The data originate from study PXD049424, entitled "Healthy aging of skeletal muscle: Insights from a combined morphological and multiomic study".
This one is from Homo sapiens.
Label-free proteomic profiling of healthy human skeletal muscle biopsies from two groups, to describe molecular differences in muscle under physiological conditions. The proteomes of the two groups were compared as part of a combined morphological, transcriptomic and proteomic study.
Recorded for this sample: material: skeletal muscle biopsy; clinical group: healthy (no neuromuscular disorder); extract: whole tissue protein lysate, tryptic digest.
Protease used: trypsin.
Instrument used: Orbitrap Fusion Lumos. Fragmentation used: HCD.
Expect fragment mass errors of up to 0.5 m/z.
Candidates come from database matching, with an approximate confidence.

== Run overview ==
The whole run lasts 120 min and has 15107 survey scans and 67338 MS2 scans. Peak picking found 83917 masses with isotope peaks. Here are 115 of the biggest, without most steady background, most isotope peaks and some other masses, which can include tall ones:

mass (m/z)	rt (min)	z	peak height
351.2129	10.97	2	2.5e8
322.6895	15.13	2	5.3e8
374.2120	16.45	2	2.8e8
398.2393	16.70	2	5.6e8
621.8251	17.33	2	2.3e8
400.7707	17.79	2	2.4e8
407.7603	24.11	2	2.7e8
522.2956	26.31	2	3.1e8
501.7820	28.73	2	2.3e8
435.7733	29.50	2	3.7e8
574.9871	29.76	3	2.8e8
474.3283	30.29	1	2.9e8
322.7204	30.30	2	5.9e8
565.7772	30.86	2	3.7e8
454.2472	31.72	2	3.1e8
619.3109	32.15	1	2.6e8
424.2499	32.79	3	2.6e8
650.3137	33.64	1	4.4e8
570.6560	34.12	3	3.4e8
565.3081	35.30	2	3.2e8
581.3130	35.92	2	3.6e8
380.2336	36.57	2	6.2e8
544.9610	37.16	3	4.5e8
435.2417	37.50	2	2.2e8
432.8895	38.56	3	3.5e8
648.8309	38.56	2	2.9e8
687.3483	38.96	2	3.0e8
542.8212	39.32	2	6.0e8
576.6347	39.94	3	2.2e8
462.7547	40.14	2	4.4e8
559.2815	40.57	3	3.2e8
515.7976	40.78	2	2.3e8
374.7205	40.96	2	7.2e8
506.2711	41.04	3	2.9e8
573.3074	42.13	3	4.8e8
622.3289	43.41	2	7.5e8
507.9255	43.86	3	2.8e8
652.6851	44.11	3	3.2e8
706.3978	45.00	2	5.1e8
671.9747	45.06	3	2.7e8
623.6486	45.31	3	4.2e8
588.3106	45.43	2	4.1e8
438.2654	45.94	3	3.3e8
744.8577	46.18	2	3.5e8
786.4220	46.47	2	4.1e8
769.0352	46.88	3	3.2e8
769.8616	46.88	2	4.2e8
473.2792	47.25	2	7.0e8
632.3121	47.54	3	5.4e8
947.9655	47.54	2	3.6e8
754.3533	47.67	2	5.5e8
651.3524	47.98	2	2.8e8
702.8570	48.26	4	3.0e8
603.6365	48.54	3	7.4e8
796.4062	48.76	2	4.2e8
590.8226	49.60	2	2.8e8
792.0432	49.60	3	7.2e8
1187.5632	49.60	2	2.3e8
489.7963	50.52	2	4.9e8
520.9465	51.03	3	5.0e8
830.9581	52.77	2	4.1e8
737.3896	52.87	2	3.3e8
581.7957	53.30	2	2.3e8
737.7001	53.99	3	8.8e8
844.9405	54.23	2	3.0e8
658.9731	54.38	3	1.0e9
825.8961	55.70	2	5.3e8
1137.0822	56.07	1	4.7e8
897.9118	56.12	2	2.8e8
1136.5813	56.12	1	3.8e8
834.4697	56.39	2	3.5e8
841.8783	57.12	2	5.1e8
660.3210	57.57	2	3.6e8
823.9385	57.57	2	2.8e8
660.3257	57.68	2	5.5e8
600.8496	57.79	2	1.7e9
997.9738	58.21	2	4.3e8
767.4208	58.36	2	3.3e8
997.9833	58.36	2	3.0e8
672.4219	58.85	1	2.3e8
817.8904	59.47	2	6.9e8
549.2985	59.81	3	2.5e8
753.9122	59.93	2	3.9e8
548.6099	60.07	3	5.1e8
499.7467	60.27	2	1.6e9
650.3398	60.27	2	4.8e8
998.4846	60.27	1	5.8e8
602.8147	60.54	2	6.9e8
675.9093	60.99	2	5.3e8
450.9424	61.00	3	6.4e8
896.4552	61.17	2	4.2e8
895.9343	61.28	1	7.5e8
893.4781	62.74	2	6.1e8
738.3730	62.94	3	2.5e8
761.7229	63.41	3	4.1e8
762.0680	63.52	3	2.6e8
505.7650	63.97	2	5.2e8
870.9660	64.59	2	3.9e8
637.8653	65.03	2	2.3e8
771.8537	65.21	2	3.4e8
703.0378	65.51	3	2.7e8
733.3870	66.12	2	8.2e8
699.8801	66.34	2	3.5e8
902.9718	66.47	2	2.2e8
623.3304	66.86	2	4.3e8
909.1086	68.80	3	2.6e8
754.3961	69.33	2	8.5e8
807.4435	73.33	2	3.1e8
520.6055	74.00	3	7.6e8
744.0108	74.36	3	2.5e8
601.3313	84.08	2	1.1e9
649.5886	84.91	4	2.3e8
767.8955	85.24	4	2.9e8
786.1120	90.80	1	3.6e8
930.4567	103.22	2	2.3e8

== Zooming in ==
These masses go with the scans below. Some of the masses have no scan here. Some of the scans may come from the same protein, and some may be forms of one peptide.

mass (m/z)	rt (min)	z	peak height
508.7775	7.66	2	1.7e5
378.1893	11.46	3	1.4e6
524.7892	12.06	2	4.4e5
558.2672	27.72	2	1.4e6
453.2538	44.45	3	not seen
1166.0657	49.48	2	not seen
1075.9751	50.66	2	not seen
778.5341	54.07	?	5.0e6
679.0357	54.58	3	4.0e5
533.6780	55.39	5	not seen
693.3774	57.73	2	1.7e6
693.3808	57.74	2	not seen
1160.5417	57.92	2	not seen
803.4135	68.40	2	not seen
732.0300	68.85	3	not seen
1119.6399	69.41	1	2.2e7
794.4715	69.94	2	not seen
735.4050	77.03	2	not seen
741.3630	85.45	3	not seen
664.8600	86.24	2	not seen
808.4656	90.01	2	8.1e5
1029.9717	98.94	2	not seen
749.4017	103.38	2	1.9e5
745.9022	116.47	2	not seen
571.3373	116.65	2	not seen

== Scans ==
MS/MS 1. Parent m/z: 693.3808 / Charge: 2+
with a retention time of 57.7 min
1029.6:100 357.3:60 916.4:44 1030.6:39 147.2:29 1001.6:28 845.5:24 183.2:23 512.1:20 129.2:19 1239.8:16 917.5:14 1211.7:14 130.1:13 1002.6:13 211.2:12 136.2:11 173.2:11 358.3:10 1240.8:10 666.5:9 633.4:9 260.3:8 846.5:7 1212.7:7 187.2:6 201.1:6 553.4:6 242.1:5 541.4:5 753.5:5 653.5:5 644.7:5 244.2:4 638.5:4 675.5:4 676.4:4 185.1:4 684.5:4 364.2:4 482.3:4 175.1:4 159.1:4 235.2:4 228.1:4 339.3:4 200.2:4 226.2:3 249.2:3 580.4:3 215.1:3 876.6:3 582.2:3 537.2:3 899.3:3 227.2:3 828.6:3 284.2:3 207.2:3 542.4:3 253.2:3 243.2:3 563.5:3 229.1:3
Fragment ions: [(147.2, "y1 +K"), (260.3, "y2 +I"), (357.3, "y3 +P"), (541.4, "y5 +AI"), (753.5, "y7 +PD"), (512.1, "y9++ +LR"), (249.2, "b2 +[+27.9949]-GY"), (364.2, "b3 +D"), (633.4, "b5 +LR"), (845.5, "b7 +PD"), (916.4, "b8 +A"), (1029.6, "b9 +I"), (1239.8, "b11 +PI"), (129.2, "y1-H2O"), (339.3, "y3-H2O"), (638.5, "y6-H2O"), (1001.6, "a9"), (1211.7, "a11"), (684.5, "precursor-H2O++"), (136.2, "immonium Y"), (358.3, "y3 isotope"), (846.5, "b7 isotope"), (917.5, "b8 isotope"), (1030.6, "b9 isotope"), (1240.8, "b11 isotope")]
Match: [+27.9949]-GYDLRPDAIPIK
P(correct): 0.85
Next best: none in contention
From: Nebulin (NEB, P20929)

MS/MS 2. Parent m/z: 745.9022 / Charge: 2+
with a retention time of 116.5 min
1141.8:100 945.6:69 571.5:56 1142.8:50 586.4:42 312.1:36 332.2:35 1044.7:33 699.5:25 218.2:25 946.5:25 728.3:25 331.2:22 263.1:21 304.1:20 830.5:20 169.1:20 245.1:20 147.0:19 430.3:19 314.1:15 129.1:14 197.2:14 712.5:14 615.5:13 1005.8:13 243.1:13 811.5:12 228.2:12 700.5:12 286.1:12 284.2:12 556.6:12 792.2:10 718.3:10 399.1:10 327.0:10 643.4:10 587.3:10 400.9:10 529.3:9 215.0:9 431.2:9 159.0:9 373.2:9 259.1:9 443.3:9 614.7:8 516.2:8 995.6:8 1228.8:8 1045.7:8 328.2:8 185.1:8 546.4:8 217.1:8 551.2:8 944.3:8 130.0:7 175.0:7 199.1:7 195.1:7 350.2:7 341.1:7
Fragment ions: [(147.0, "y1 +K"), (218.2, "y2 +A"), (331.2, "y3 +L"), (430.3, "y4 +V"), (586.4, "y6 +GV"), (699.5, "y7 +L"), (830.5, "y8 +M"), (945.6, "y9 +D"), (1044.7, "y10 +V"), (1141.8, "y11 +P"), (571.5, "y11++"), (1228.8, "y12 +S"), (263.1, "b2 +[+27.9949]-FS"), (546.4, "b5 +SPV"), (129.1, "y1-H2O"), (245.1, "b2-H2O"), (332.2, "b3-H2O"), (643.4, "b6-H2O"), (944.3, "b9-H2O"), (529.3, "y5 or b5-NH3"), (587.3, "y6 isotope"), (700.5, "y7 isotope"), (946.5, "y9 isotope"), (1045.7, "y10 isotope"), (1142.8, "y11 isotope")]
Match: [+27.9949]-FSSPVDMLGVVLAK
P(correct): 0.75
Next best: FS[+27.9949]SPVDMLGVVLAK [0.05]
The doubt is over which residue is modified.
From: Nebulin (NEB, P20929), if the peptide is right

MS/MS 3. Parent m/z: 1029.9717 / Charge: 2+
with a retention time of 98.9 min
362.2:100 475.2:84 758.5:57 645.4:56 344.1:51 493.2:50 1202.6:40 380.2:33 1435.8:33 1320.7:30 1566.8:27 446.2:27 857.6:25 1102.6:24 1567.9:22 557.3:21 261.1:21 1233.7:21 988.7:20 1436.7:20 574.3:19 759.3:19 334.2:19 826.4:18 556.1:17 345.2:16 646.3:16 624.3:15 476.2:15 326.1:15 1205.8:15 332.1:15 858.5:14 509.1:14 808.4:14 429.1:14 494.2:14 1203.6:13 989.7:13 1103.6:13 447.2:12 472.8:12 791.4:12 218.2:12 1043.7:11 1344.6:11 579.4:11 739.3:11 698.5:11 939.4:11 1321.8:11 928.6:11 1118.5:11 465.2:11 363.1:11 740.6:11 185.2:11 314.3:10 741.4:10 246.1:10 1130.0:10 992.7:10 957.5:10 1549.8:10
Fragment ions: [(218.2, "y2 +AK"), (332.1, "y3 +N"), (446.2, "y4 +N"), (574.3, "y5 +Q"), (645.4, "y6 +A"), (758.5, "y7 +L"), (857.6, "y8 +V"), (988.7, "y9 +M"), (1102.6, "y10 +N"), (1233.7, "y11 +M"), (1320.7, "y12 +S"), (1435.8, "y13 +D"), (1566.8, "y14 +M"), (380.2, "b3 +[+27.9949]-YST"), (493.2, "b4 +L"), (624.3, "b5 +M"), (739.3, "b6 +D"), (826.4, "b7 +S"), (957.5, "b8 +M"), (1202.6, "b10 +NM"), (314.3, "y3-H2O"), (557.3, "y5-NH3"), (1549.8, "y14-NH3"), (261.1, "b2-H2O"), (362.2, "b3-H2O"), (475.2, "b4-H2O"), (808.4, "b7-H2O"), (939.4, "b8-H2O"), (363.1, "b3-H2O isotope"), (476.2, "b4-H2O isotope"), (494.2, "b4 isotope"), (646.3, "y6 isotope"), (759.3, "y7 isotope"), (858.5, "y8 isotope"), (989.7, "y9 isotope"), (1103.6, "y10 isotope"), (1203.6, "b10 isotope"), (1321.8, "y12 isotope"), (1436.7, "y13 isotope"), (1567.9, "y14 isotope")]
Match: [+27.9949]-YSTLMDSMNMVLAQNNAK
P(correct): 0.90
Next best: none in contention
From: Nebulin (NEB, P20929)

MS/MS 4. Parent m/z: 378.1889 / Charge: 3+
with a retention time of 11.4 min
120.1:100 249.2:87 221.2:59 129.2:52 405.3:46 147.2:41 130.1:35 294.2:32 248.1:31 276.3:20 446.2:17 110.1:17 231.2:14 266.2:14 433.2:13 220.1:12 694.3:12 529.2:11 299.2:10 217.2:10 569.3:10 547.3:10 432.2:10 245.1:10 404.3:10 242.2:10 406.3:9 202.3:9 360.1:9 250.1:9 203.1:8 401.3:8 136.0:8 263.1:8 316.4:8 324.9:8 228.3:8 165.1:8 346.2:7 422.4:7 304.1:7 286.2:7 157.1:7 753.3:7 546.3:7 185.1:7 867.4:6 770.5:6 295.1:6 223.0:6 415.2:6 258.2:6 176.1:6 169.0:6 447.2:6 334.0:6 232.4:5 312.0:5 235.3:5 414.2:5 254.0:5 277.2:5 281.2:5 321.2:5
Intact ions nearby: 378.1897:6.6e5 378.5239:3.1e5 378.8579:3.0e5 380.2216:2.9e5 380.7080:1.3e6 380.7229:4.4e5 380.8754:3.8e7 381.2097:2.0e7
Fragment ions: [(147.2, "y1 +K"), (294.2, "y2 +F"), (422.4, "y3 +Q"), (569.3, "y4 +F"), (770.5, "y6 +SN"), (867.4, "y7 +P"), (266.2, "b2 +QH"), (129.2, "y1-H2O"), (404.3, "y3-H2O"), (248.1, "b2-H2O"), (249.2, "b2-NH3"), (346.2, "b3-NH3"), (432.2, "b4-H2O"), (546.3, "b5-H2O"), (110.1, "immonium H"), (120.1, "immonium F")]
Match: QHPSNFQFK
P(correct): 0.99
Next best: none in contention
From: Nebulin (NEB, P20929)

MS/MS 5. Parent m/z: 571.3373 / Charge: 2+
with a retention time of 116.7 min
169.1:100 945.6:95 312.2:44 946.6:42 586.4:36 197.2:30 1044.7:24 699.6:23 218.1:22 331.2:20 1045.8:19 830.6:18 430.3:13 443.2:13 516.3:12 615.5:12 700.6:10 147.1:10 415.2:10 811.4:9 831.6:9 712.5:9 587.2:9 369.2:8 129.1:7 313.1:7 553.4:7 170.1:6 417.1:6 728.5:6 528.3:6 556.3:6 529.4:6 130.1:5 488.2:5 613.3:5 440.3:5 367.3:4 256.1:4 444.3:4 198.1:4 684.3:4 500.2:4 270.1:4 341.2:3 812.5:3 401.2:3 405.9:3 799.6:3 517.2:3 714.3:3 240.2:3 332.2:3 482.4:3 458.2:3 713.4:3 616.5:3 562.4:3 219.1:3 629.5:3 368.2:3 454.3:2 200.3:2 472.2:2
Fragment ions: [(147.1, "y1 +K"), (218.1, "y2 +A"), (331.2, "y3 +L"), (430.3, "y4 +V"), (586.4, "y6 +GV"), (699.6, "y7 +L"), (830.6, "y8 +M"), (945.6, "y9 +D"), (1044.7, "y10 +V"), (197.2, "b2 +PV"), (312.2, "b3 +D"), (443.2, "b4 +M"), (556.3, "b5 +L"), (613.3, "b6 +G"), (712.5, "b7 +V"), (811.4, "b8 +V"), (129.1, "y1-H2O"), (200.3, "y2-H2O"), (169.1, "a2"), (415.2, "a4"), (528.3, "a5"), (562.4, "precursor-H2O++"), (444.3, "b4 isotope"), (587.2, "y6 isotope"), (700.6, "y7 isotope"), (713.4, "b7 isotope"), (831.6, "y8 isotope"), (946.6, "y9 isotope"), (1045.8, "y10 isotope")]
Match: PVDMLGVVLAK
P(correct): 0.99
Next best: none in contention
From: Nebulin (NEB, P20929)

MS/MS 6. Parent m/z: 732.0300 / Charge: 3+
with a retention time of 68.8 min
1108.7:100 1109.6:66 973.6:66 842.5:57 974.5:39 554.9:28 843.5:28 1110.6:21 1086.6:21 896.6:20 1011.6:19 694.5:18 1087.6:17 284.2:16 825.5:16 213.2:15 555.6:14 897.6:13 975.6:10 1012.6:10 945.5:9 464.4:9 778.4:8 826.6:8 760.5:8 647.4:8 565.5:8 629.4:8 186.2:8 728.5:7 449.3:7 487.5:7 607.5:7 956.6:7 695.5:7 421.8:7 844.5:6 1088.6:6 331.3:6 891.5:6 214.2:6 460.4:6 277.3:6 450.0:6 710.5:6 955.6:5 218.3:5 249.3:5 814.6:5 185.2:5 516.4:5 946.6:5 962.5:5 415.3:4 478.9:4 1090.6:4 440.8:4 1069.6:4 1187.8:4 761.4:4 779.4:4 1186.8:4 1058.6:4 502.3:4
Fragment ions: [(218.3, "y2 +AK"), (331.3, "y3 +L"), (460.4, "y4 +E"), (607.5, "y5 +F"), (694.5, "y6 +S"), (825.5, "y7 +M"), (896.6, "y8 +A"), (1011.6, "y9 +D"), (1108.7, "y10 +P"), (554.9, "y10++"), (464.4, "b4"), (565.5, "b5 +T"), (728.5, "b6 +Y"), (842.5, "b7 +N"), (421.8, "b7++"), (973.6, "b8 +M"), (487.5, "b8++"), (1086.6, "b9 +L"), (1090.6, "y10-H2O"), (710.5, "b6-H2O"), (955.6, "b8-H2O"), (956.6, "b8-NH3"), (1069.6, "b9-NH3"), (186.2, "a2"), (814.6, "a7"), (945.5, "a8"), (695.5, "y6 isotope"), (826.6, "y7 isotope"), (843.5, "b7 isotope"), (897.6, "y8 isotope"), (974.5, "b8 isotope"), (1012.6, "y9 isotope"), (1087.6, "b9 isotope"), (1109.6, "y10 isotope")]
Match: NVIHTYNMLPDAMSFELAK
P(correct): 0.99
Next best: none in contention
From: Nebulin (NEB, P20929)

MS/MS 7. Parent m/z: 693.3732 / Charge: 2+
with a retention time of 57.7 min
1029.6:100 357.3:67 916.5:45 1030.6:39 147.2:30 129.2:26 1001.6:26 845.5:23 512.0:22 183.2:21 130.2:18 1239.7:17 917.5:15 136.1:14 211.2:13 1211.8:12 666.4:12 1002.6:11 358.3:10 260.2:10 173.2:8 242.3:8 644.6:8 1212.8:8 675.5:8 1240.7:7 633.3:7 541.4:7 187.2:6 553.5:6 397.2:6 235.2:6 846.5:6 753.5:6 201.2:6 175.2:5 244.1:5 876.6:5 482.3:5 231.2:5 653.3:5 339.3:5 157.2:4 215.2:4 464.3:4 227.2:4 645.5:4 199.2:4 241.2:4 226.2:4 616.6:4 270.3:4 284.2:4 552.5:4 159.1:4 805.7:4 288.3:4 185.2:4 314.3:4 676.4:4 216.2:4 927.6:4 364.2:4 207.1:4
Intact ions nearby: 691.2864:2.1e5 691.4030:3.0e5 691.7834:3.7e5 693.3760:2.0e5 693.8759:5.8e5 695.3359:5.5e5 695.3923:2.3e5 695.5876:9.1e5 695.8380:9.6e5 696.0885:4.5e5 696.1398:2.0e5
Same precursor as scan 1 and at about the same time. The peaks in common include scan 1's b9, b11, y1, y2, y3, y5, y7 and y9++.
Fragment ions: [(147.2, "y1 +K"), (260.2, "y2 +I"), (357.3, "y3 +P"), (541.4, "y5 +AI"), (753.5, "y7 +PD"), (512.0, "y9++ +LR"), (364.2, "b3 +[+27.9949]-GYD"), (633.3, "b5 +LR"), (845.5, "b7 +PD"), (916.5, "b8 +A"), (1029.6, "b9 +I"), (1239.7, "b11 +PI"), (129.2, "y1-H2O"), (242.3, "y2-H2O"), (339.3, "y3-H2O"), (231.2, "b2-H2O"), (1001.6, "a9"), (1211.8, "a11"), (136.1, "immonium Y"), (358.3, "y3 isotope"), (846.5, "b7 isotope"), (917.5, "b8 isotope"), (1030.6, "b9 isotope"), (1240.7, "b11 isotope")]
Match: [+27.9949]-GYDLRPDAIPIK
P(correct): 0.80
Next best: none in contention
From: Nebulin (NEB, P20929), if the peptide is right

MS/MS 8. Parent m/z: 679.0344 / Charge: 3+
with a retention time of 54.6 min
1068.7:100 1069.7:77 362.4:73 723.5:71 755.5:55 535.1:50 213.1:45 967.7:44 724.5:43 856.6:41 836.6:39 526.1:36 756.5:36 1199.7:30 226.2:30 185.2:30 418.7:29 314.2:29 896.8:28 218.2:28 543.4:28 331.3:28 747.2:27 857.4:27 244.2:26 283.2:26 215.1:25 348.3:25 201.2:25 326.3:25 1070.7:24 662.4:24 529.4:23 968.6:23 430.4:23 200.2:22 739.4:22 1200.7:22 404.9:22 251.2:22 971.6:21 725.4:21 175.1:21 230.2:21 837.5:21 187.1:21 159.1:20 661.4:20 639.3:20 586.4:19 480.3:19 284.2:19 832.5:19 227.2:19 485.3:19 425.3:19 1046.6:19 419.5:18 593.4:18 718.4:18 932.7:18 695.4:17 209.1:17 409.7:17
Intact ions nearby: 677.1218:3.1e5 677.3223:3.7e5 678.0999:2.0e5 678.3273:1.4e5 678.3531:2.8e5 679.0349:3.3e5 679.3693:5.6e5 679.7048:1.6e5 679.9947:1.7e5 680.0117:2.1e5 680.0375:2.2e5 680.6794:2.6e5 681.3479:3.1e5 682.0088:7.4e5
Fragment ions: [(218.2, "y2 +AK"), (331.3, "y3 +L"), (430.4, "y4 +V"), (543.4, "y5 +I"), (755.5, "y7 +PD"), (856.6, "y8 +T"), (971.6, "y9 +D"), (1068.7, "y10 +P"), (535.1, "y10++"), (1199.7, "y11 +M"), (896.8, "y16++"), (244.2, "b2 +DK"), (586.4, "b5 +TQI"), (723.5, "b6 +H"), (362.4, "b6++"), (836.6, "b7 +I"), (967.7, "b8 +M"), (747.2, "b13++"), (200.2, "y2-H2O"), (201.2, "y2-NH3"), (226.2, "b2-H2O"), (1046.6, "b9-H2O"), (695.4, "a6"), (724.5, "b6 isotope"), (837.5, "b7 isotope"), (857.4, "y8 isotope"), (968.6, "b8 isotope"), (1069.7, "y10 isotope"), (1200.7, "y11 isotope")]
Match: DKTQIHIMPDTPDIVLAK
P(correct): 0.99
Next best: none in contention
From: Nebulin (NEB, P20929)

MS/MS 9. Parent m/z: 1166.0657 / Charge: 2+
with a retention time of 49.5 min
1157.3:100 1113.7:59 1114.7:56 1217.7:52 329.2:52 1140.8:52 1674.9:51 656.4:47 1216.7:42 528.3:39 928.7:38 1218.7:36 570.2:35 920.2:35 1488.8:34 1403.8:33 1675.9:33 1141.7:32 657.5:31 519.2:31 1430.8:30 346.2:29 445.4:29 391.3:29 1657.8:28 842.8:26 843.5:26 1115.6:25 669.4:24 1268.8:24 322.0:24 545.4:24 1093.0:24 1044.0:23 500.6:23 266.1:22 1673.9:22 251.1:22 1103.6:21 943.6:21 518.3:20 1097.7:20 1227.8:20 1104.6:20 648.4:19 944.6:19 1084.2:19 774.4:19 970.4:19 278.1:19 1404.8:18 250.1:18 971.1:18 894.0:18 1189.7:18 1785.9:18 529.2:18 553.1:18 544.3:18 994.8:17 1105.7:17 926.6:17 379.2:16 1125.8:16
Fragment ions: [(346.2, "y3 +QAK"), (445.4, "y4 +V"), (544.3, "y5 +V"), (774.4, "y7 +N[+0.9840]D"), (1114.7, "y10 +PDQ"), (1227.8, "y11 +L"), (1488.8, "y13 +TC[+57.0215]"), (1674.9, "y14 +W"), (970.4, "y16++ +HQ"), (278.1, "b2 +NY"), (391.3, "b3 +L"), (528.3, "b4 +H"), (656.4, "b5 +Q"), (943.6, "b7 +WT"), (1103.6, "b8 +C[+57.0215]"), (1216.7, "b9 +L"), (894.0, "b14++"), (1097.7, "y10-NH3"), (1657.8, "y14-NH3"), (1785.9, "y15-NH3"), (926.6, "b7-NH3"), (250.1, "a2"), (529.2, "b4 isotope"), (1115.6, "y10 isotope"), (1675.9, "y14 isotope")]
Match: NYLHQWTC[+57.0215]LPDQN[+0.9840]DVVQAK as its M+1 isotope
P(correct): 0.85
Next best: NYLHQWTC[+57.0215]LPDQ[+0.9840]NDVVQAK as its M+1 isotope [0.05]
From: Nebulin (NEB, P20929)

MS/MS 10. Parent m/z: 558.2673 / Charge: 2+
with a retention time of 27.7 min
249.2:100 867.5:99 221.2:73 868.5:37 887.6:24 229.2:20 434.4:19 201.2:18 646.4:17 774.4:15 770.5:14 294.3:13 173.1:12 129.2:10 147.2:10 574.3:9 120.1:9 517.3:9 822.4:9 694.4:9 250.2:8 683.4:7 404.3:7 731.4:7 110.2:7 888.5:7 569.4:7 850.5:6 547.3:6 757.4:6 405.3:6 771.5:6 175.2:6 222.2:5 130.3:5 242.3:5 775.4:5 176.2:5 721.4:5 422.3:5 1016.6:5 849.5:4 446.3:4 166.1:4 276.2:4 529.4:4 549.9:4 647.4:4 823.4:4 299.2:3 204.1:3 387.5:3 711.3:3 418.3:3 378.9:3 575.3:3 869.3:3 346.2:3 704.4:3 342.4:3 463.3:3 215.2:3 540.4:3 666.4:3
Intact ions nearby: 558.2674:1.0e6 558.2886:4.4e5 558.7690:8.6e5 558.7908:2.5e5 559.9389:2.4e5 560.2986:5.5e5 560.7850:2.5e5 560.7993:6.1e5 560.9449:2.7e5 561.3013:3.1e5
Against scan 4, the neutral mass is about 17.02 Da lighter. The peaks in common include that scan's y1, y2, y3, y4, y6 and y7. Moved by the same mass: that scan's b2 to 249.2.
Fragment ions: [(147.2, "y1 +K"), (294.3, "y2 +F"), (422.3, "y3 +Q"), (569.4, "y4 +F"), (683.4, "y5 +N"), (342.4, "y5++"), (770.5, "y6 +S"), (867.5, "y7 +P"), (434.4, "y7++"), (249.2, "b2 +[-17.0265]-QH"), (346.2, "b3 +P"), (547.3, "b5 +SN"), (694.4, "b6 +F"), (822.4, "b7 +Q"), (129.2, "y1-H2O"), (276.2, "y2-H2O"), (404.3, "y3-H2O"), (849.5, "y7-H2O"), (850.5, "y7-NH3"), (221.2, "a2"), (110.2, "immonium H"), (120.1, "immonium F"), (771.5, "y6 isotope"), (823.4, "b7 isotope"), (868.5, "y7 isotope")]
Match: [-17.0265]-QHPSNFQFK
P(correct): 0.99
Next best: none in contention
From: Nebulin (NEB, P20929)

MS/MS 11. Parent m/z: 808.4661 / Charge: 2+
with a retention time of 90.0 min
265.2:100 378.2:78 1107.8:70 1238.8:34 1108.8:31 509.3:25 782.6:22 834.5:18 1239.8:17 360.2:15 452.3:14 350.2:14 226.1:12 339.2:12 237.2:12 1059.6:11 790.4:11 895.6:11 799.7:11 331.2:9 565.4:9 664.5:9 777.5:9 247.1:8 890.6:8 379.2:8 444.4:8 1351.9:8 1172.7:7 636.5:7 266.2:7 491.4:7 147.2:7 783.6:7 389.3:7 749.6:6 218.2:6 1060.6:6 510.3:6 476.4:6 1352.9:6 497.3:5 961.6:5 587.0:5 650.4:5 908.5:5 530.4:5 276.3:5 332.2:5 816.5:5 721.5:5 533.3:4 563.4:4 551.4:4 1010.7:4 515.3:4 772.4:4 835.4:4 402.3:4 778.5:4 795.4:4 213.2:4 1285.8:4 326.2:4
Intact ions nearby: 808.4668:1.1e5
Fragment ions: [(147.2, "y1 +K"), (218.2, "y2 +A"), (331.2, "y3 +L"), (444.4, "y4 +I"), (782.6, "y7 +PQI"), (895.6, "y8 +I"), (1010.7, "y9 +D"), (1107.8, "y10 +P"), (1238.8, "y11 +M"), (1351.9, "y12 +I"), (265.2, "b2 +[+27.9949]-VH"), (378.2, "b3 +I"), (509.3, "b4 +M"), (721.5, "b6 +PD"), (834.5, "b7 +I"), (1059.6, "b9 +PQ"), (1172.7, "b10 +I"), (1285.8, "b11 +I"), (247.1, "b2-H2O"), (360.2, "b3-H2O"), (491.4, "b4-H2O"), (816.5, "b7-H2O"), (237.2, "a2"), (350.2, "a3"), (799.7, "precursor-H2O++"), (379.2, "b3 isotope"), (510.3, "b4 isotope"), (783.6, "y7 isotope"), (835.4, "b7 isotope"), (1060.6, "b9 isotope"), (1108.8, "y10 isotope"), (1239.8, "y11 isotope"), (1352.9, "y12 isotope")]
Match: [+27.9949]-VHIMPDIPQIILAK
P(correct): 0.80
Next best: none in contention
From: Nebulin (NEB, P20929), if the peptide is right

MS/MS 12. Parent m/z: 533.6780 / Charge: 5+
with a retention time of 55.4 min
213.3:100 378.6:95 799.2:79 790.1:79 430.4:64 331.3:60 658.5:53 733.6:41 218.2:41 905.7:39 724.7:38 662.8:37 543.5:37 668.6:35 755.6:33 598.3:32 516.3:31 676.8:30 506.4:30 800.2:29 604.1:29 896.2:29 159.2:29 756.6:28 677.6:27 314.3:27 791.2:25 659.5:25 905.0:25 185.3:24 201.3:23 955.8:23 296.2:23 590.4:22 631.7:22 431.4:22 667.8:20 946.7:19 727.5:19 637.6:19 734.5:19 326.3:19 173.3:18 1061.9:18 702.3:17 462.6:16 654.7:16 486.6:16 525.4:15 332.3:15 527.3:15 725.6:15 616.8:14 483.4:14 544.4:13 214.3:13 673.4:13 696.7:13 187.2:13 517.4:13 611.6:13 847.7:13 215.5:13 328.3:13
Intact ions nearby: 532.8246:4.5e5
Relative to scan 8, the neutral mass is about 629.27 Da heavier. The peaks in common include scan 8's y2, y3, y4, y5 and y7. Moved by the same mass, divided by the ion's charge: scan 8's b6++ to 676.8 (b11++ here), b13++ to 1061.9 (b18++ here).
Fragment ions: [(218.2, "y2 +AK"), (331.3, "y3 +L"), (430.4, "y4 +V"), (543.5, "y5 +I"), (658.5, "y6 +D"), (755.6, "y7 +P"), (378.6, "y7++"), (598.3, "y16+++"), (676.8, "b11++"), (733.6, "b12++ +I"), (799.2, "b13++ +M"), (847.7, "b14++ +P"), (905.0, "b15++ +D"), (604.1, "b15+++"), (955.8, "b16++ +T"), (1061.9, "b18++ +PD"), (314.3, "y3-NH3"), (525.4, "y5-H2O"), (727.5, "b6-H2O"), (724.7, "b12-H2O++"), (790.1, "b13-H2O++"), (896.2, "b15-H2O++"), (946.7, "b16-H2O++"), (173.3, "a2"), (201.3, "b2 or y2-NH3"), (159.2, "immonium W"), (431.4, "y4 isotope"), (544.4, "y5 isotope"), (659.5, "y6 isotope")]
Match: EAWDKDKTQIHIMPDTPDIVLAK
P(correct): 0.99
Next best: none in contention
From: Nebulin (NEB, P20929)

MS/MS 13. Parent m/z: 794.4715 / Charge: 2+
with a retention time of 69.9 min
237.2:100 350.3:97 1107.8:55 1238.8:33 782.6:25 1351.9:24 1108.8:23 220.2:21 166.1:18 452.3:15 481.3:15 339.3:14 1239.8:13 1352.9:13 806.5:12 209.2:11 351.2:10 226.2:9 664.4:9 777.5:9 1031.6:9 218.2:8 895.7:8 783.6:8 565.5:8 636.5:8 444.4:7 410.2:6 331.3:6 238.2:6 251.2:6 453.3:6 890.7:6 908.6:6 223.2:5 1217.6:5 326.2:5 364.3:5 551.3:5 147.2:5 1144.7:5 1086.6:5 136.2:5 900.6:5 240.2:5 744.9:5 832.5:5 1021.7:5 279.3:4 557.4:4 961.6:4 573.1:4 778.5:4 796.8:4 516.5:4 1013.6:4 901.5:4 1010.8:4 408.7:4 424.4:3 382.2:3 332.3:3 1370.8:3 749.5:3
Fragment ions: [(147.2, "y1 +K"), (218.2, "y2 +A"), (331.3, "y3 +L"), (444.4, "y4 +I"), (557.4, "y5 +I"), (782.6, "y7 +PQ"), (895.7, "y8 +I"), (1010.8, "y9 +D"), (1107.8, "y10 +P"), (1238.8, "y11 +M"), (1351.9, "y12 +I"), (237.2, "b2 +VH"), (350.3, "b3 +I"), (481.3, "b4 +M"), (806.5, "b7 +PDI"), (452.3, "b8++ +P"), (1031.6, "b9 +Q"), (1144.7, "b10 +I"), (1370.8, "b12 +IL"), (220.2, "b2-NH3"), (1013.6, "b9-H2O"), (209.2, "a2"), (351.2, "b3 isotope"), (783.6, "y7 isotope"), (1108.8, "y10 isotope"), (1239.8, "y11 isotope")]
Match: VHIMPDIPQIILAK
P(correct): 0.99
Next best: none in contention
From: Nebulin (NEB, P20929)

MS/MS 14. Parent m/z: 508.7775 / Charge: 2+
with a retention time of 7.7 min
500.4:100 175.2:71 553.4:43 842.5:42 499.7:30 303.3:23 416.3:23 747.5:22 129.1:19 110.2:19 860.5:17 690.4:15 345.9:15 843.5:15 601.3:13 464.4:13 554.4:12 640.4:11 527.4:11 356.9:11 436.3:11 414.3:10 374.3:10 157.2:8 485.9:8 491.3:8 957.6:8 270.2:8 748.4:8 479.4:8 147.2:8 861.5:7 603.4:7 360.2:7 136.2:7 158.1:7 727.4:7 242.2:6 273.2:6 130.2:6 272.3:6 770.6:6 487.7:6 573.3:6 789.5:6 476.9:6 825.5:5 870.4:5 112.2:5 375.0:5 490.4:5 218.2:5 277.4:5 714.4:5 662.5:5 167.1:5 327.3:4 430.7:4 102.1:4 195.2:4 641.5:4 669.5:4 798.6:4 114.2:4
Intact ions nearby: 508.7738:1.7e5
Fragment ions: [(175.2, "y1 +R"), (303.3, "y3 +GA"), (416.3, "y4 +I"), (553.4, "y5 +H"), (277.4, "y5++"), (690.4, "y6 +H"), (345.9, "y6++"), (747.5, "y7 +G"), (374.3, "y7++"), (860.5, "y8 +L"), (157.2, "b1 +[+27.9949]-Q"), (270.2, "b2 +L"), (327.3, "b3 +G"), (464.4, "b4 +H"), (601.3, "b5 +H"), (714.4, "b6 +I"), (842.5, "b8 +GA"), (825.5, "b8-NH3"), (129.1, "a1"), (242.2, "a2"), (436.3, "a4"), (573.3, "a5"), (499.7, "precursor-H2O++"), (110.2, "immonium H"), (554.4, "y5 isotope"), (748.4, "y7 isotope"), (861.5, "y8 isotope")]
Match: [+27.9949]-QLGHHIGAR
P(correct): 0.90
Next best: none in contention
From: Nebulin (NEB, P20929)

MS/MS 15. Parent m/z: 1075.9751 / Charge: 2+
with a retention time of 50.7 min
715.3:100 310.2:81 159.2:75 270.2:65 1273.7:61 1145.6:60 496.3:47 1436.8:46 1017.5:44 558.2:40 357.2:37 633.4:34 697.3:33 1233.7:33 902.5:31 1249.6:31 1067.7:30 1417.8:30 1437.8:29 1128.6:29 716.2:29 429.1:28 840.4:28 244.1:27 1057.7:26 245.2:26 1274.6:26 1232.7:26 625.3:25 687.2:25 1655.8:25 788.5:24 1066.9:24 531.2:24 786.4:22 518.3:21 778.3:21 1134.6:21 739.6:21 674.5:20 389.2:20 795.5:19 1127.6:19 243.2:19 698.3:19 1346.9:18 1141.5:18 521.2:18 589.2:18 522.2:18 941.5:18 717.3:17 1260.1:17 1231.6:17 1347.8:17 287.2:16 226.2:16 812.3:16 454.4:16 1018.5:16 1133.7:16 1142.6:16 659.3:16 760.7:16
Fragment ions: [(310.2, "y2 +YK"), (496.3, "y3 +W"), (625.3, "y4 +E"), (739.6, "y5 +N"), (902.5, "y6 +Y"), (1017.5, "y7 +D"), (1145.6, "y8 +Q"), (1273.7, "y9 +K"), (1436.8, "y10 +Y"), (840.4, "y12++ +NE"), (941.5, "y14++ +SD"), (270.2, "b2 +[+27.9949]-IQ"), (357.2, "b3 +S"), (715.3, "b6 +DNE"), (1134.6, "b9 +YKQ"), (1249.6, "b10 +D"), (1655.8, "b13 +YNE"), (1127.6, "y8-H2O"), (1128.6, "y8-NH3"), (454.4, "b4-H2O"), (697.3, "b6-H2O"), (1231.6, "b10-H2O"), (1232.7, "b10-NH3"), (1066.9, "precursor-H2O++"), (159.2, "immonium W"), (716.2, "b6 isotope"), (1018.5, "y7 isotope"), (1274.6, "y9 isotope"), (1437.8, "y10 isotope")]
Match: [+27.9949]-IQSDNEYKQDYNEWYK
P(correct): 0.85
Next best: none in contention
From: Nebulin (NEB, P20929)

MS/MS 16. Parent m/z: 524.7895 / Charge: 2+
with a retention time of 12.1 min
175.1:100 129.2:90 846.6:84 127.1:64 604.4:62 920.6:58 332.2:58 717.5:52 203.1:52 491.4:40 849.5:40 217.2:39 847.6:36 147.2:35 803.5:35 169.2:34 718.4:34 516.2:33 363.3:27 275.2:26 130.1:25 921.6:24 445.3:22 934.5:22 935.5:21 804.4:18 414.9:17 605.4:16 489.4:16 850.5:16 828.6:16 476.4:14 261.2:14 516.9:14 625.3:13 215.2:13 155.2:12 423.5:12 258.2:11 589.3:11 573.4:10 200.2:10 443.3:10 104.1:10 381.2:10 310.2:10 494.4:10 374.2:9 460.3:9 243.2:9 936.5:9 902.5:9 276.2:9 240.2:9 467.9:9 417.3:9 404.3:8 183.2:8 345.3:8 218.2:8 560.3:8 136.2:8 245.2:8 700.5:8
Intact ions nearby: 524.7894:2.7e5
Fragment ions: none made
Match: not identified

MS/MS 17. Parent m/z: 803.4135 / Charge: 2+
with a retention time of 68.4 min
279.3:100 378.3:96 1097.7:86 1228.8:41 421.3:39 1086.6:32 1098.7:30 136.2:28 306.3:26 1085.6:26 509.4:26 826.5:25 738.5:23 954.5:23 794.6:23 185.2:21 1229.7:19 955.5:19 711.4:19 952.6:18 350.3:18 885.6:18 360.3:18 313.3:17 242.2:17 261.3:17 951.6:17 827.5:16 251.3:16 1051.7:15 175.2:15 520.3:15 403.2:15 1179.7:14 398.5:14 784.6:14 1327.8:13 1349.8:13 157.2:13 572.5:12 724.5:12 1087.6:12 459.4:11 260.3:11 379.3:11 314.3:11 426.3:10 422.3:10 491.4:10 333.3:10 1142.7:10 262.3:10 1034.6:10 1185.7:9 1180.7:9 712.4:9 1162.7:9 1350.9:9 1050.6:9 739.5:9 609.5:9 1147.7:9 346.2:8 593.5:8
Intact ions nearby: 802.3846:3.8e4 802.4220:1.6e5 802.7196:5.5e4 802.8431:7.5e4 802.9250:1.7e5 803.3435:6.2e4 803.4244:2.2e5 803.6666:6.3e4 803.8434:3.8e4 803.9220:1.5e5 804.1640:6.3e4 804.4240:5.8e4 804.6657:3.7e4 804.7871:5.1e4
Fragment ions: [(346.2, "y3 +QAK"), (459.4, "y4 +L"), (572.5, "y5 +I"), (784.6, "y7 +PD"), (885.6, "y8 +T"), (1097.7, "y10 +PD"), (1228.8, "y11 +M"), (1327.8, "y12 +V"), (279.3, "b2 +[+27.9949]-IH"), (378.3, "b3 +V"), (509.4, "b4 +M"), (1034.6, "b9"), (1147.7, "b10 +I"), (261.3, "b2-H2O"), (360.3, "b3-H2O"), (491.4, "b4-H2O"), (251.3, "a2"), (350.3, "a3"), (794.6, "precursor-H2O++"), (379.3, "b3 isotope"), (1098.7, "y10 isotope"), (1229.7, "y11 isotope")]
Match: [+27.9949]-IHVMPDTPDILQAK
P(correct): 0.75
Next best: none in contention
From: Nebulin (NEB, P20929), if the peptide is right

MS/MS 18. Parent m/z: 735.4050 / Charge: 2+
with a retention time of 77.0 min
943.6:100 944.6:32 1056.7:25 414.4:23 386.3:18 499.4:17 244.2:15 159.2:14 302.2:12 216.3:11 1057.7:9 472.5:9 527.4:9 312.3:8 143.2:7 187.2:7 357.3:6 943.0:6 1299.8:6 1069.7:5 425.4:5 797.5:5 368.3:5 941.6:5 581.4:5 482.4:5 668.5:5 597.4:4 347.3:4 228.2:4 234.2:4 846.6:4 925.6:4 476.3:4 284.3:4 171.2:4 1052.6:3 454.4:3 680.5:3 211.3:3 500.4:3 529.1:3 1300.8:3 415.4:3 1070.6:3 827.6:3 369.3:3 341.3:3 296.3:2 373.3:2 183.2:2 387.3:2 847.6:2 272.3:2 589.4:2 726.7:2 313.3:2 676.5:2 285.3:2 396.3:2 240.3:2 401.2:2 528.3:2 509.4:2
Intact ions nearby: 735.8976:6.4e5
Fragment ions: [(347.3, "y3 +AEK"), (476.3, "y4 +E"), (589.4, "y5 +L"), (676.5, "y6 +S"), (846.6, "y8 +LG"), (943.6, "y9 +P"), (472.5, "y9++"), (1056.7, "y10 +L"), (1299.8, "y12 +GW"), (171.2, "b2 +GI"), (228.2, "b3 +G"), (414.4, "b4 +W"), (527.4, "b5 +L"), (925.6, "y9-H2O"), (396.3, "b4-H2O"), (509.4, "b5-H2O"), (143.2, "a2"), (386.3, "a4"), (499.4, "a5"), (726.7, "precursor-H2O++"), (159.2, "immonium W"), (415.4, "b4 isotope"), (528.3, "b5 isotope"), (847.6, "y8 isotope"), (944.6, "y9 isotope"), (1057.7, "y10 isotope"), (1300.8, "y12 isotope")]
Match: GIGWLPLGSLEAEK
P(correct): 0.99
Next best: none in contention
From: Nebulin (NEB, P20929)

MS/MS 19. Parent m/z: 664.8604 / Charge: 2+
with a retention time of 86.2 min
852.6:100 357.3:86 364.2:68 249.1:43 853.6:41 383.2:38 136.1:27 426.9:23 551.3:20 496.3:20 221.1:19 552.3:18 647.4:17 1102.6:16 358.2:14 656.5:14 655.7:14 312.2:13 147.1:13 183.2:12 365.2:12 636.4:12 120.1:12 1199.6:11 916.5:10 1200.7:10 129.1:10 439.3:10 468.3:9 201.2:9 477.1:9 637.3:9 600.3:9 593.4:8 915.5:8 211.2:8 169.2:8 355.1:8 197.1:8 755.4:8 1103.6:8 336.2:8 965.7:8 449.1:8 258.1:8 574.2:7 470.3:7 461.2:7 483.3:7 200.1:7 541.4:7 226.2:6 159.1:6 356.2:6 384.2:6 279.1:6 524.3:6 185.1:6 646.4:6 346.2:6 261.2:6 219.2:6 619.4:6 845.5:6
Fragment ions: [(147.1, "y1 +K"), (357.3, "y3 +PI"), (470.3, "y4 +I"), (541.4, "y5 +A"), (656.5, "y6 +D"), (755.4, "y7 +V"), (852.6, "y8 +P"), (426.9, "y8++"), (965.7, "y9 +L"), (249.1, "b2 +[+27.9949]-GY"), (364.2, "b3 +D"), (477.1, "b4 +L"), (574.2, "b5 +P"), (129.1, "y1-H2O"), (524.3, "y5-NH3"), (346.2, "b3-H2O"), (221.1, "a2"), (336.2, "a3"), (136.1, "immonium Y"), (358.2, "y3 isotope"), (365.2, "b3 isotope"), (853.6, "y8 isotope")]
Match: [+27.9949]-GYDLPVDAIPIK
P(correct): 0.65
Next best: none in contention
From: Nebulin (NEB, P20929), if the peptide is right

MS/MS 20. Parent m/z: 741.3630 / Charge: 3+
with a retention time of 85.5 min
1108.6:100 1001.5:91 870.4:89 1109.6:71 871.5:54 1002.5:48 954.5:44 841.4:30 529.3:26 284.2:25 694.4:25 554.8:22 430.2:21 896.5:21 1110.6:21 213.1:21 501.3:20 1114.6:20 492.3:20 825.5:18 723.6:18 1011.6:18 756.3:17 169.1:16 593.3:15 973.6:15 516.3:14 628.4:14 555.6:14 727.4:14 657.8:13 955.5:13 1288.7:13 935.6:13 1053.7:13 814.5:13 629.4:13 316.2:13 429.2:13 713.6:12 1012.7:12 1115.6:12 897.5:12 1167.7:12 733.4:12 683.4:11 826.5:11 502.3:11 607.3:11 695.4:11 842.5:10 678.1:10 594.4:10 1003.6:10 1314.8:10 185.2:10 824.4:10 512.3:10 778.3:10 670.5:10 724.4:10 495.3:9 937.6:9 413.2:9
Compared with scan 6, the neutral mass is about 28.00 Da heavier. Shared peaks include that scan's y5, y6, y7, y8, y9, y10 and y10++. Moved by the same mass, divided by the ion's charge: that scan's b4 to 492.3, b5 to 593.3, b7 to 870.4, b8 to 1001.5, b8++ to 501.3.
Fragment ions: [(607.3, "y5"), (694.4, "y6 +S"), (825.5, "y7 +M"), (413.2, "y7++"), (896.5, "y8 +A"), (1011.6, "y9 +D"), (1108.6, "y10 +P"), (554.8, "y10++"), (492.3, "b4"), (593.3, "b5 +T"), (870.4, "b7 +YN"), (1001.5, "b8 +M"), (501.3, "b8++"), (1114.6, "b9 +L"), (937.6, "b16-H2O++"), (695.4, "y6 isotope"), (826.5, "y7 isotope"), (871.5, "b7 isotope"), (897.5, "y8 isotope"), (1002.5, "b8 isotope"), (1012.7, "y9 isotope"), (1109.6, "y10 isotope"), (1115.6, "b9 isotope")]
Match: [+27.9949]-NVIHTYNMLPDAMSFELAK
P(correct): 0.75
Next best: none in contention
From: Nebulin (NEB, P20929), if the peptide is right

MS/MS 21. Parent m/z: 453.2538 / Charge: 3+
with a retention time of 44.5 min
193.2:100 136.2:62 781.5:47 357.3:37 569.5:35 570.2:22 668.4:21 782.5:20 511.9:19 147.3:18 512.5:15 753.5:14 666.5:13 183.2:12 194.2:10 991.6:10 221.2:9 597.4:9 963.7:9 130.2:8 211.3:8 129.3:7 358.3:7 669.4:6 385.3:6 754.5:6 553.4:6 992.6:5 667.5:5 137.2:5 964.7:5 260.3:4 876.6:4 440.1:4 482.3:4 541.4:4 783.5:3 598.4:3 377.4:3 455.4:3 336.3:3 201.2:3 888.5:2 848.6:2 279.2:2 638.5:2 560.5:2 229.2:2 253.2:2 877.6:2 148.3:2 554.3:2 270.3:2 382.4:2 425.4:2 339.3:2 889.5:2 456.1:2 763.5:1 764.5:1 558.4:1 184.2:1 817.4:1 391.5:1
Relative to scan 1, the neutral mass is about 28.01 Da lighter. The peaks in common include that scan's y1, y2, y3, y5, y7 and y9++. Shifted by that mass: that scan's b2 to 221.2, b3 to 336.3, b7 to 817.4, b8 to 888.5.
Fragment ions: [(147.3, "y1 +K"), (260.3, "y2 +I"), (357.3, "y3 +P"), (541.4, "y5 +AI"), (753.5, "y7 +PD"), (377.4, "y7++"), (455.4, "y8++ +R"), (511.9, "y9++ +L"), (569.5, "y10++ +D"), (221.2, "b2 +GY"), (336.3, "b3 +D"), (817.4, "b7"), (888.5, "b8 +A"), (130.2, "y1-NH3"), (638.5, "y6-H2O"), (597.4, "b11-H2O++"), (193.2, "a2"), (136.2, "immonium Y"), (358.3, "y3 isotope"), (754.5, "y7 isotope"), (889.5, "b8 isotope")]
Match: GYDLRPDAIPIK
P(correct): 0.99
Next best: none in contention
From: Nebulin (NEB, P20929)

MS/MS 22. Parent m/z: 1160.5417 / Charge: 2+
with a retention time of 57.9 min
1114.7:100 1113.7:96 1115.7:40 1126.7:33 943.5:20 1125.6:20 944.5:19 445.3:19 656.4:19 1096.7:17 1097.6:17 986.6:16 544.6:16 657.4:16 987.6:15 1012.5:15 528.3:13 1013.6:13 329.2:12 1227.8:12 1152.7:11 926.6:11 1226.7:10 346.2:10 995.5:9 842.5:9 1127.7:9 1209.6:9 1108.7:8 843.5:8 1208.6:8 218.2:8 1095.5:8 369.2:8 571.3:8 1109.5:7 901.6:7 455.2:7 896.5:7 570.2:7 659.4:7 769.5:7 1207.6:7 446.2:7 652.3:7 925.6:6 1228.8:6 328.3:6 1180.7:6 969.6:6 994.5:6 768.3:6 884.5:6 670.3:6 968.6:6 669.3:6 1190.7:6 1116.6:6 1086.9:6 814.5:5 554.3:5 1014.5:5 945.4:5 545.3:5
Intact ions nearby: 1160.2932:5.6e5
Fragment ions: [(218.2, "y2 +AK"), (346.2, "y3 +Q"), (445.3, "y4 +V"), (544.6, "y5 +V"), (659.4, "y6 +D"), (901.6, "y8 +QN"), (1113.7, "y10 +PD"), (1226.7, "y11 +L"), (528.3, "b4"), (656.4, "b5 +Q"), (842.5, "b6 +W"), (943.5, "b7 +T"), (1207.6, "b9 +C[+47.9847]L"), (328.3, "y3-H2O"), (329.2, "y3-NH3"), (884.5, "y8-NH3"), (1095.5, "y10-H2O"), (1208.6, "y11-H2O"), (1209.6, "y11-NH3"), (925.6, "b7-H2O"), (926.6, "b7-NH3"), (1190.7, "b9-NH3"), (814.5, "a6"), (446.2, "y4 isotope")]
Match: NYLHQWTC[+47.9847]LPDQNDVVQAK
P(correct): 0.90
Next best: none in contention
From: Nebulin (NEB, P20929)

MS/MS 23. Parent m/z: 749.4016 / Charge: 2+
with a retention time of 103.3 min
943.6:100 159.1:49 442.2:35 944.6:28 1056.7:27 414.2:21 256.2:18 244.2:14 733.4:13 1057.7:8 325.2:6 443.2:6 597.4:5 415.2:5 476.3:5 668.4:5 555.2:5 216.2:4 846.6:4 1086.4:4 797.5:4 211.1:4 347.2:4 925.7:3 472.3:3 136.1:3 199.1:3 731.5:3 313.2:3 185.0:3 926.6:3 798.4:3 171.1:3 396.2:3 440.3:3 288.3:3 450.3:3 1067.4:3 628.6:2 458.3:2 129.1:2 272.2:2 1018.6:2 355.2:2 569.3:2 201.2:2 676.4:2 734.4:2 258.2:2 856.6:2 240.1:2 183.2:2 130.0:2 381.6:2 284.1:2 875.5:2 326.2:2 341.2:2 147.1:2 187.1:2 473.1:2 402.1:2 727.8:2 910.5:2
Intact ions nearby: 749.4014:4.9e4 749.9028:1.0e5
Against scan 18, this peptide measures about 27.99 Da heavier. Shared peaks include that scan's y3, y4, y6, y8, y9, y9++ and y10. Moved by the same mass: that scan's b2 to 199.1, b3 to 256.2, b4 to 442.2.
Fragment ions: [(147.1, "y1 +K"), (347.2, "y3 +AE"), (476.3, "y4 +E"), (676.4, "y6 +SL"), (733.4, "y7 +G"), (846.6, "y8 +L"), (943.6, "y9 +P"), (472.3, "y9++"), (1056.7, "y10 +L"), (199.1, "b2 +[+27.9949]-GI"), (256.2, "b3 +G"), (442.2, "b4 +W"), (129.1, "y1-H2O"), (258.2, "y2-H2O"), (458.3, "y4-H2O"), (414.2, "a4"), (159.1, "immonium W"), (443.2, "b4 isotope"), (734.4, "y7 isotope"), (944.6, "y9 isotope"), (1057.7, "y10 isotope")]
Match: [+27.9949]-GIGWLPLGSLEAEK
P(correct): 0.90
Next best: none in contention
From: Nebulin (NEB, P20929)

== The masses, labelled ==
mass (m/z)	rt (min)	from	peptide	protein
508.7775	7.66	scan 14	[+27.9949]-QLGHHIGAR	NEB
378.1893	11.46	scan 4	QHPSNFQFK	NEB
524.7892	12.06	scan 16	unassigned	-
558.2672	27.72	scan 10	[-17.0265]-QHPSNFQFK	NEB
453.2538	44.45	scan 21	GYDLRPDAIPIK	NEB
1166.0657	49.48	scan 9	NYLHQWTC[+57.0215]LPDQN[+0.9840]DVVQAK as its M+1 isotope	NEB
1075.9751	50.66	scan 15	[+27.9949]-IQSDNEYKQDYNEWYK	NEB
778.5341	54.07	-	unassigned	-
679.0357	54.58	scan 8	DKTQIHIMPDTPDIVLAK	NEB
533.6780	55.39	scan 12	EAWDKDKTQIHIMPDTPDIVLAK	NEB
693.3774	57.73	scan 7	[+27.9949]-GYDLRPDAIPIK (uncertain)	NEB, if the peptide is right
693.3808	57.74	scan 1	[+27.9949]-GYDLRPDAIPIK	NEB
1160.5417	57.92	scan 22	NYLHQWTC[+47.9847]LPDQNDVVQAK	NEB
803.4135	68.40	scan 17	[+27.9949]-IHVMPDTPDILQAK (uncertain)	NEB, if the peptide is right
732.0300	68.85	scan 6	NVIHTYNMLPDAMSFELAK	NEB
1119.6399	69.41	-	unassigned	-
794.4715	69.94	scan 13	VHIMPDIPQIILAK	NEB
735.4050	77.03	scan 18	GIGWLPLGSLEAEK	NEB
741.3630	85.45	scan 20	[+27.9949]-NVIHTYNMLPDAMSFELAK (uncertain)	NEB, if the peptide is right
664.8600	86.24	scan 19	[+27.9949]-GYDLPVDAIPIK (uncertain)	NEB, if the peptide is right
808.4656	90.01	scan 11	[+27.9949]-VHIMPDIPQIILAK (uncertain)	NEB, if the peptide is right
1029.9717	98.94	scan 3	[+27.9949]-YSTLMDSMNMVLAQNNAK	NEB
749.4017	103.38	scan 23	[+27.9949]-GIGWLPLGSLEAEK	NEB
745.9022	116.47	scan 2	[+27.9949]-FSSPVDMLGVVLAK (uncertain)	NEB, if the peptide is right
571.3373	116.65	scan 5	PVDMLGVVLAK	NEB

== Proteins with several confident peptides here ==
- Scans 1, 3, 4, 5, 6, 8, 9, 10, 12, 13, 14, 15, 18, 21, 22 and 23: 12 peptides of Nebulin (NEB, P20929). These scans cover residues 1895-1913, 1934-1947, 1969-1986, 2004-2017, 2039-2050, 2162-2177, 2206-2214, 2360-2370, 2383-2401, 2482-2504 and 2558-2566 of its 8525 residues. Scans 2, 7, 11, 17, 19 and 20 may belong here too.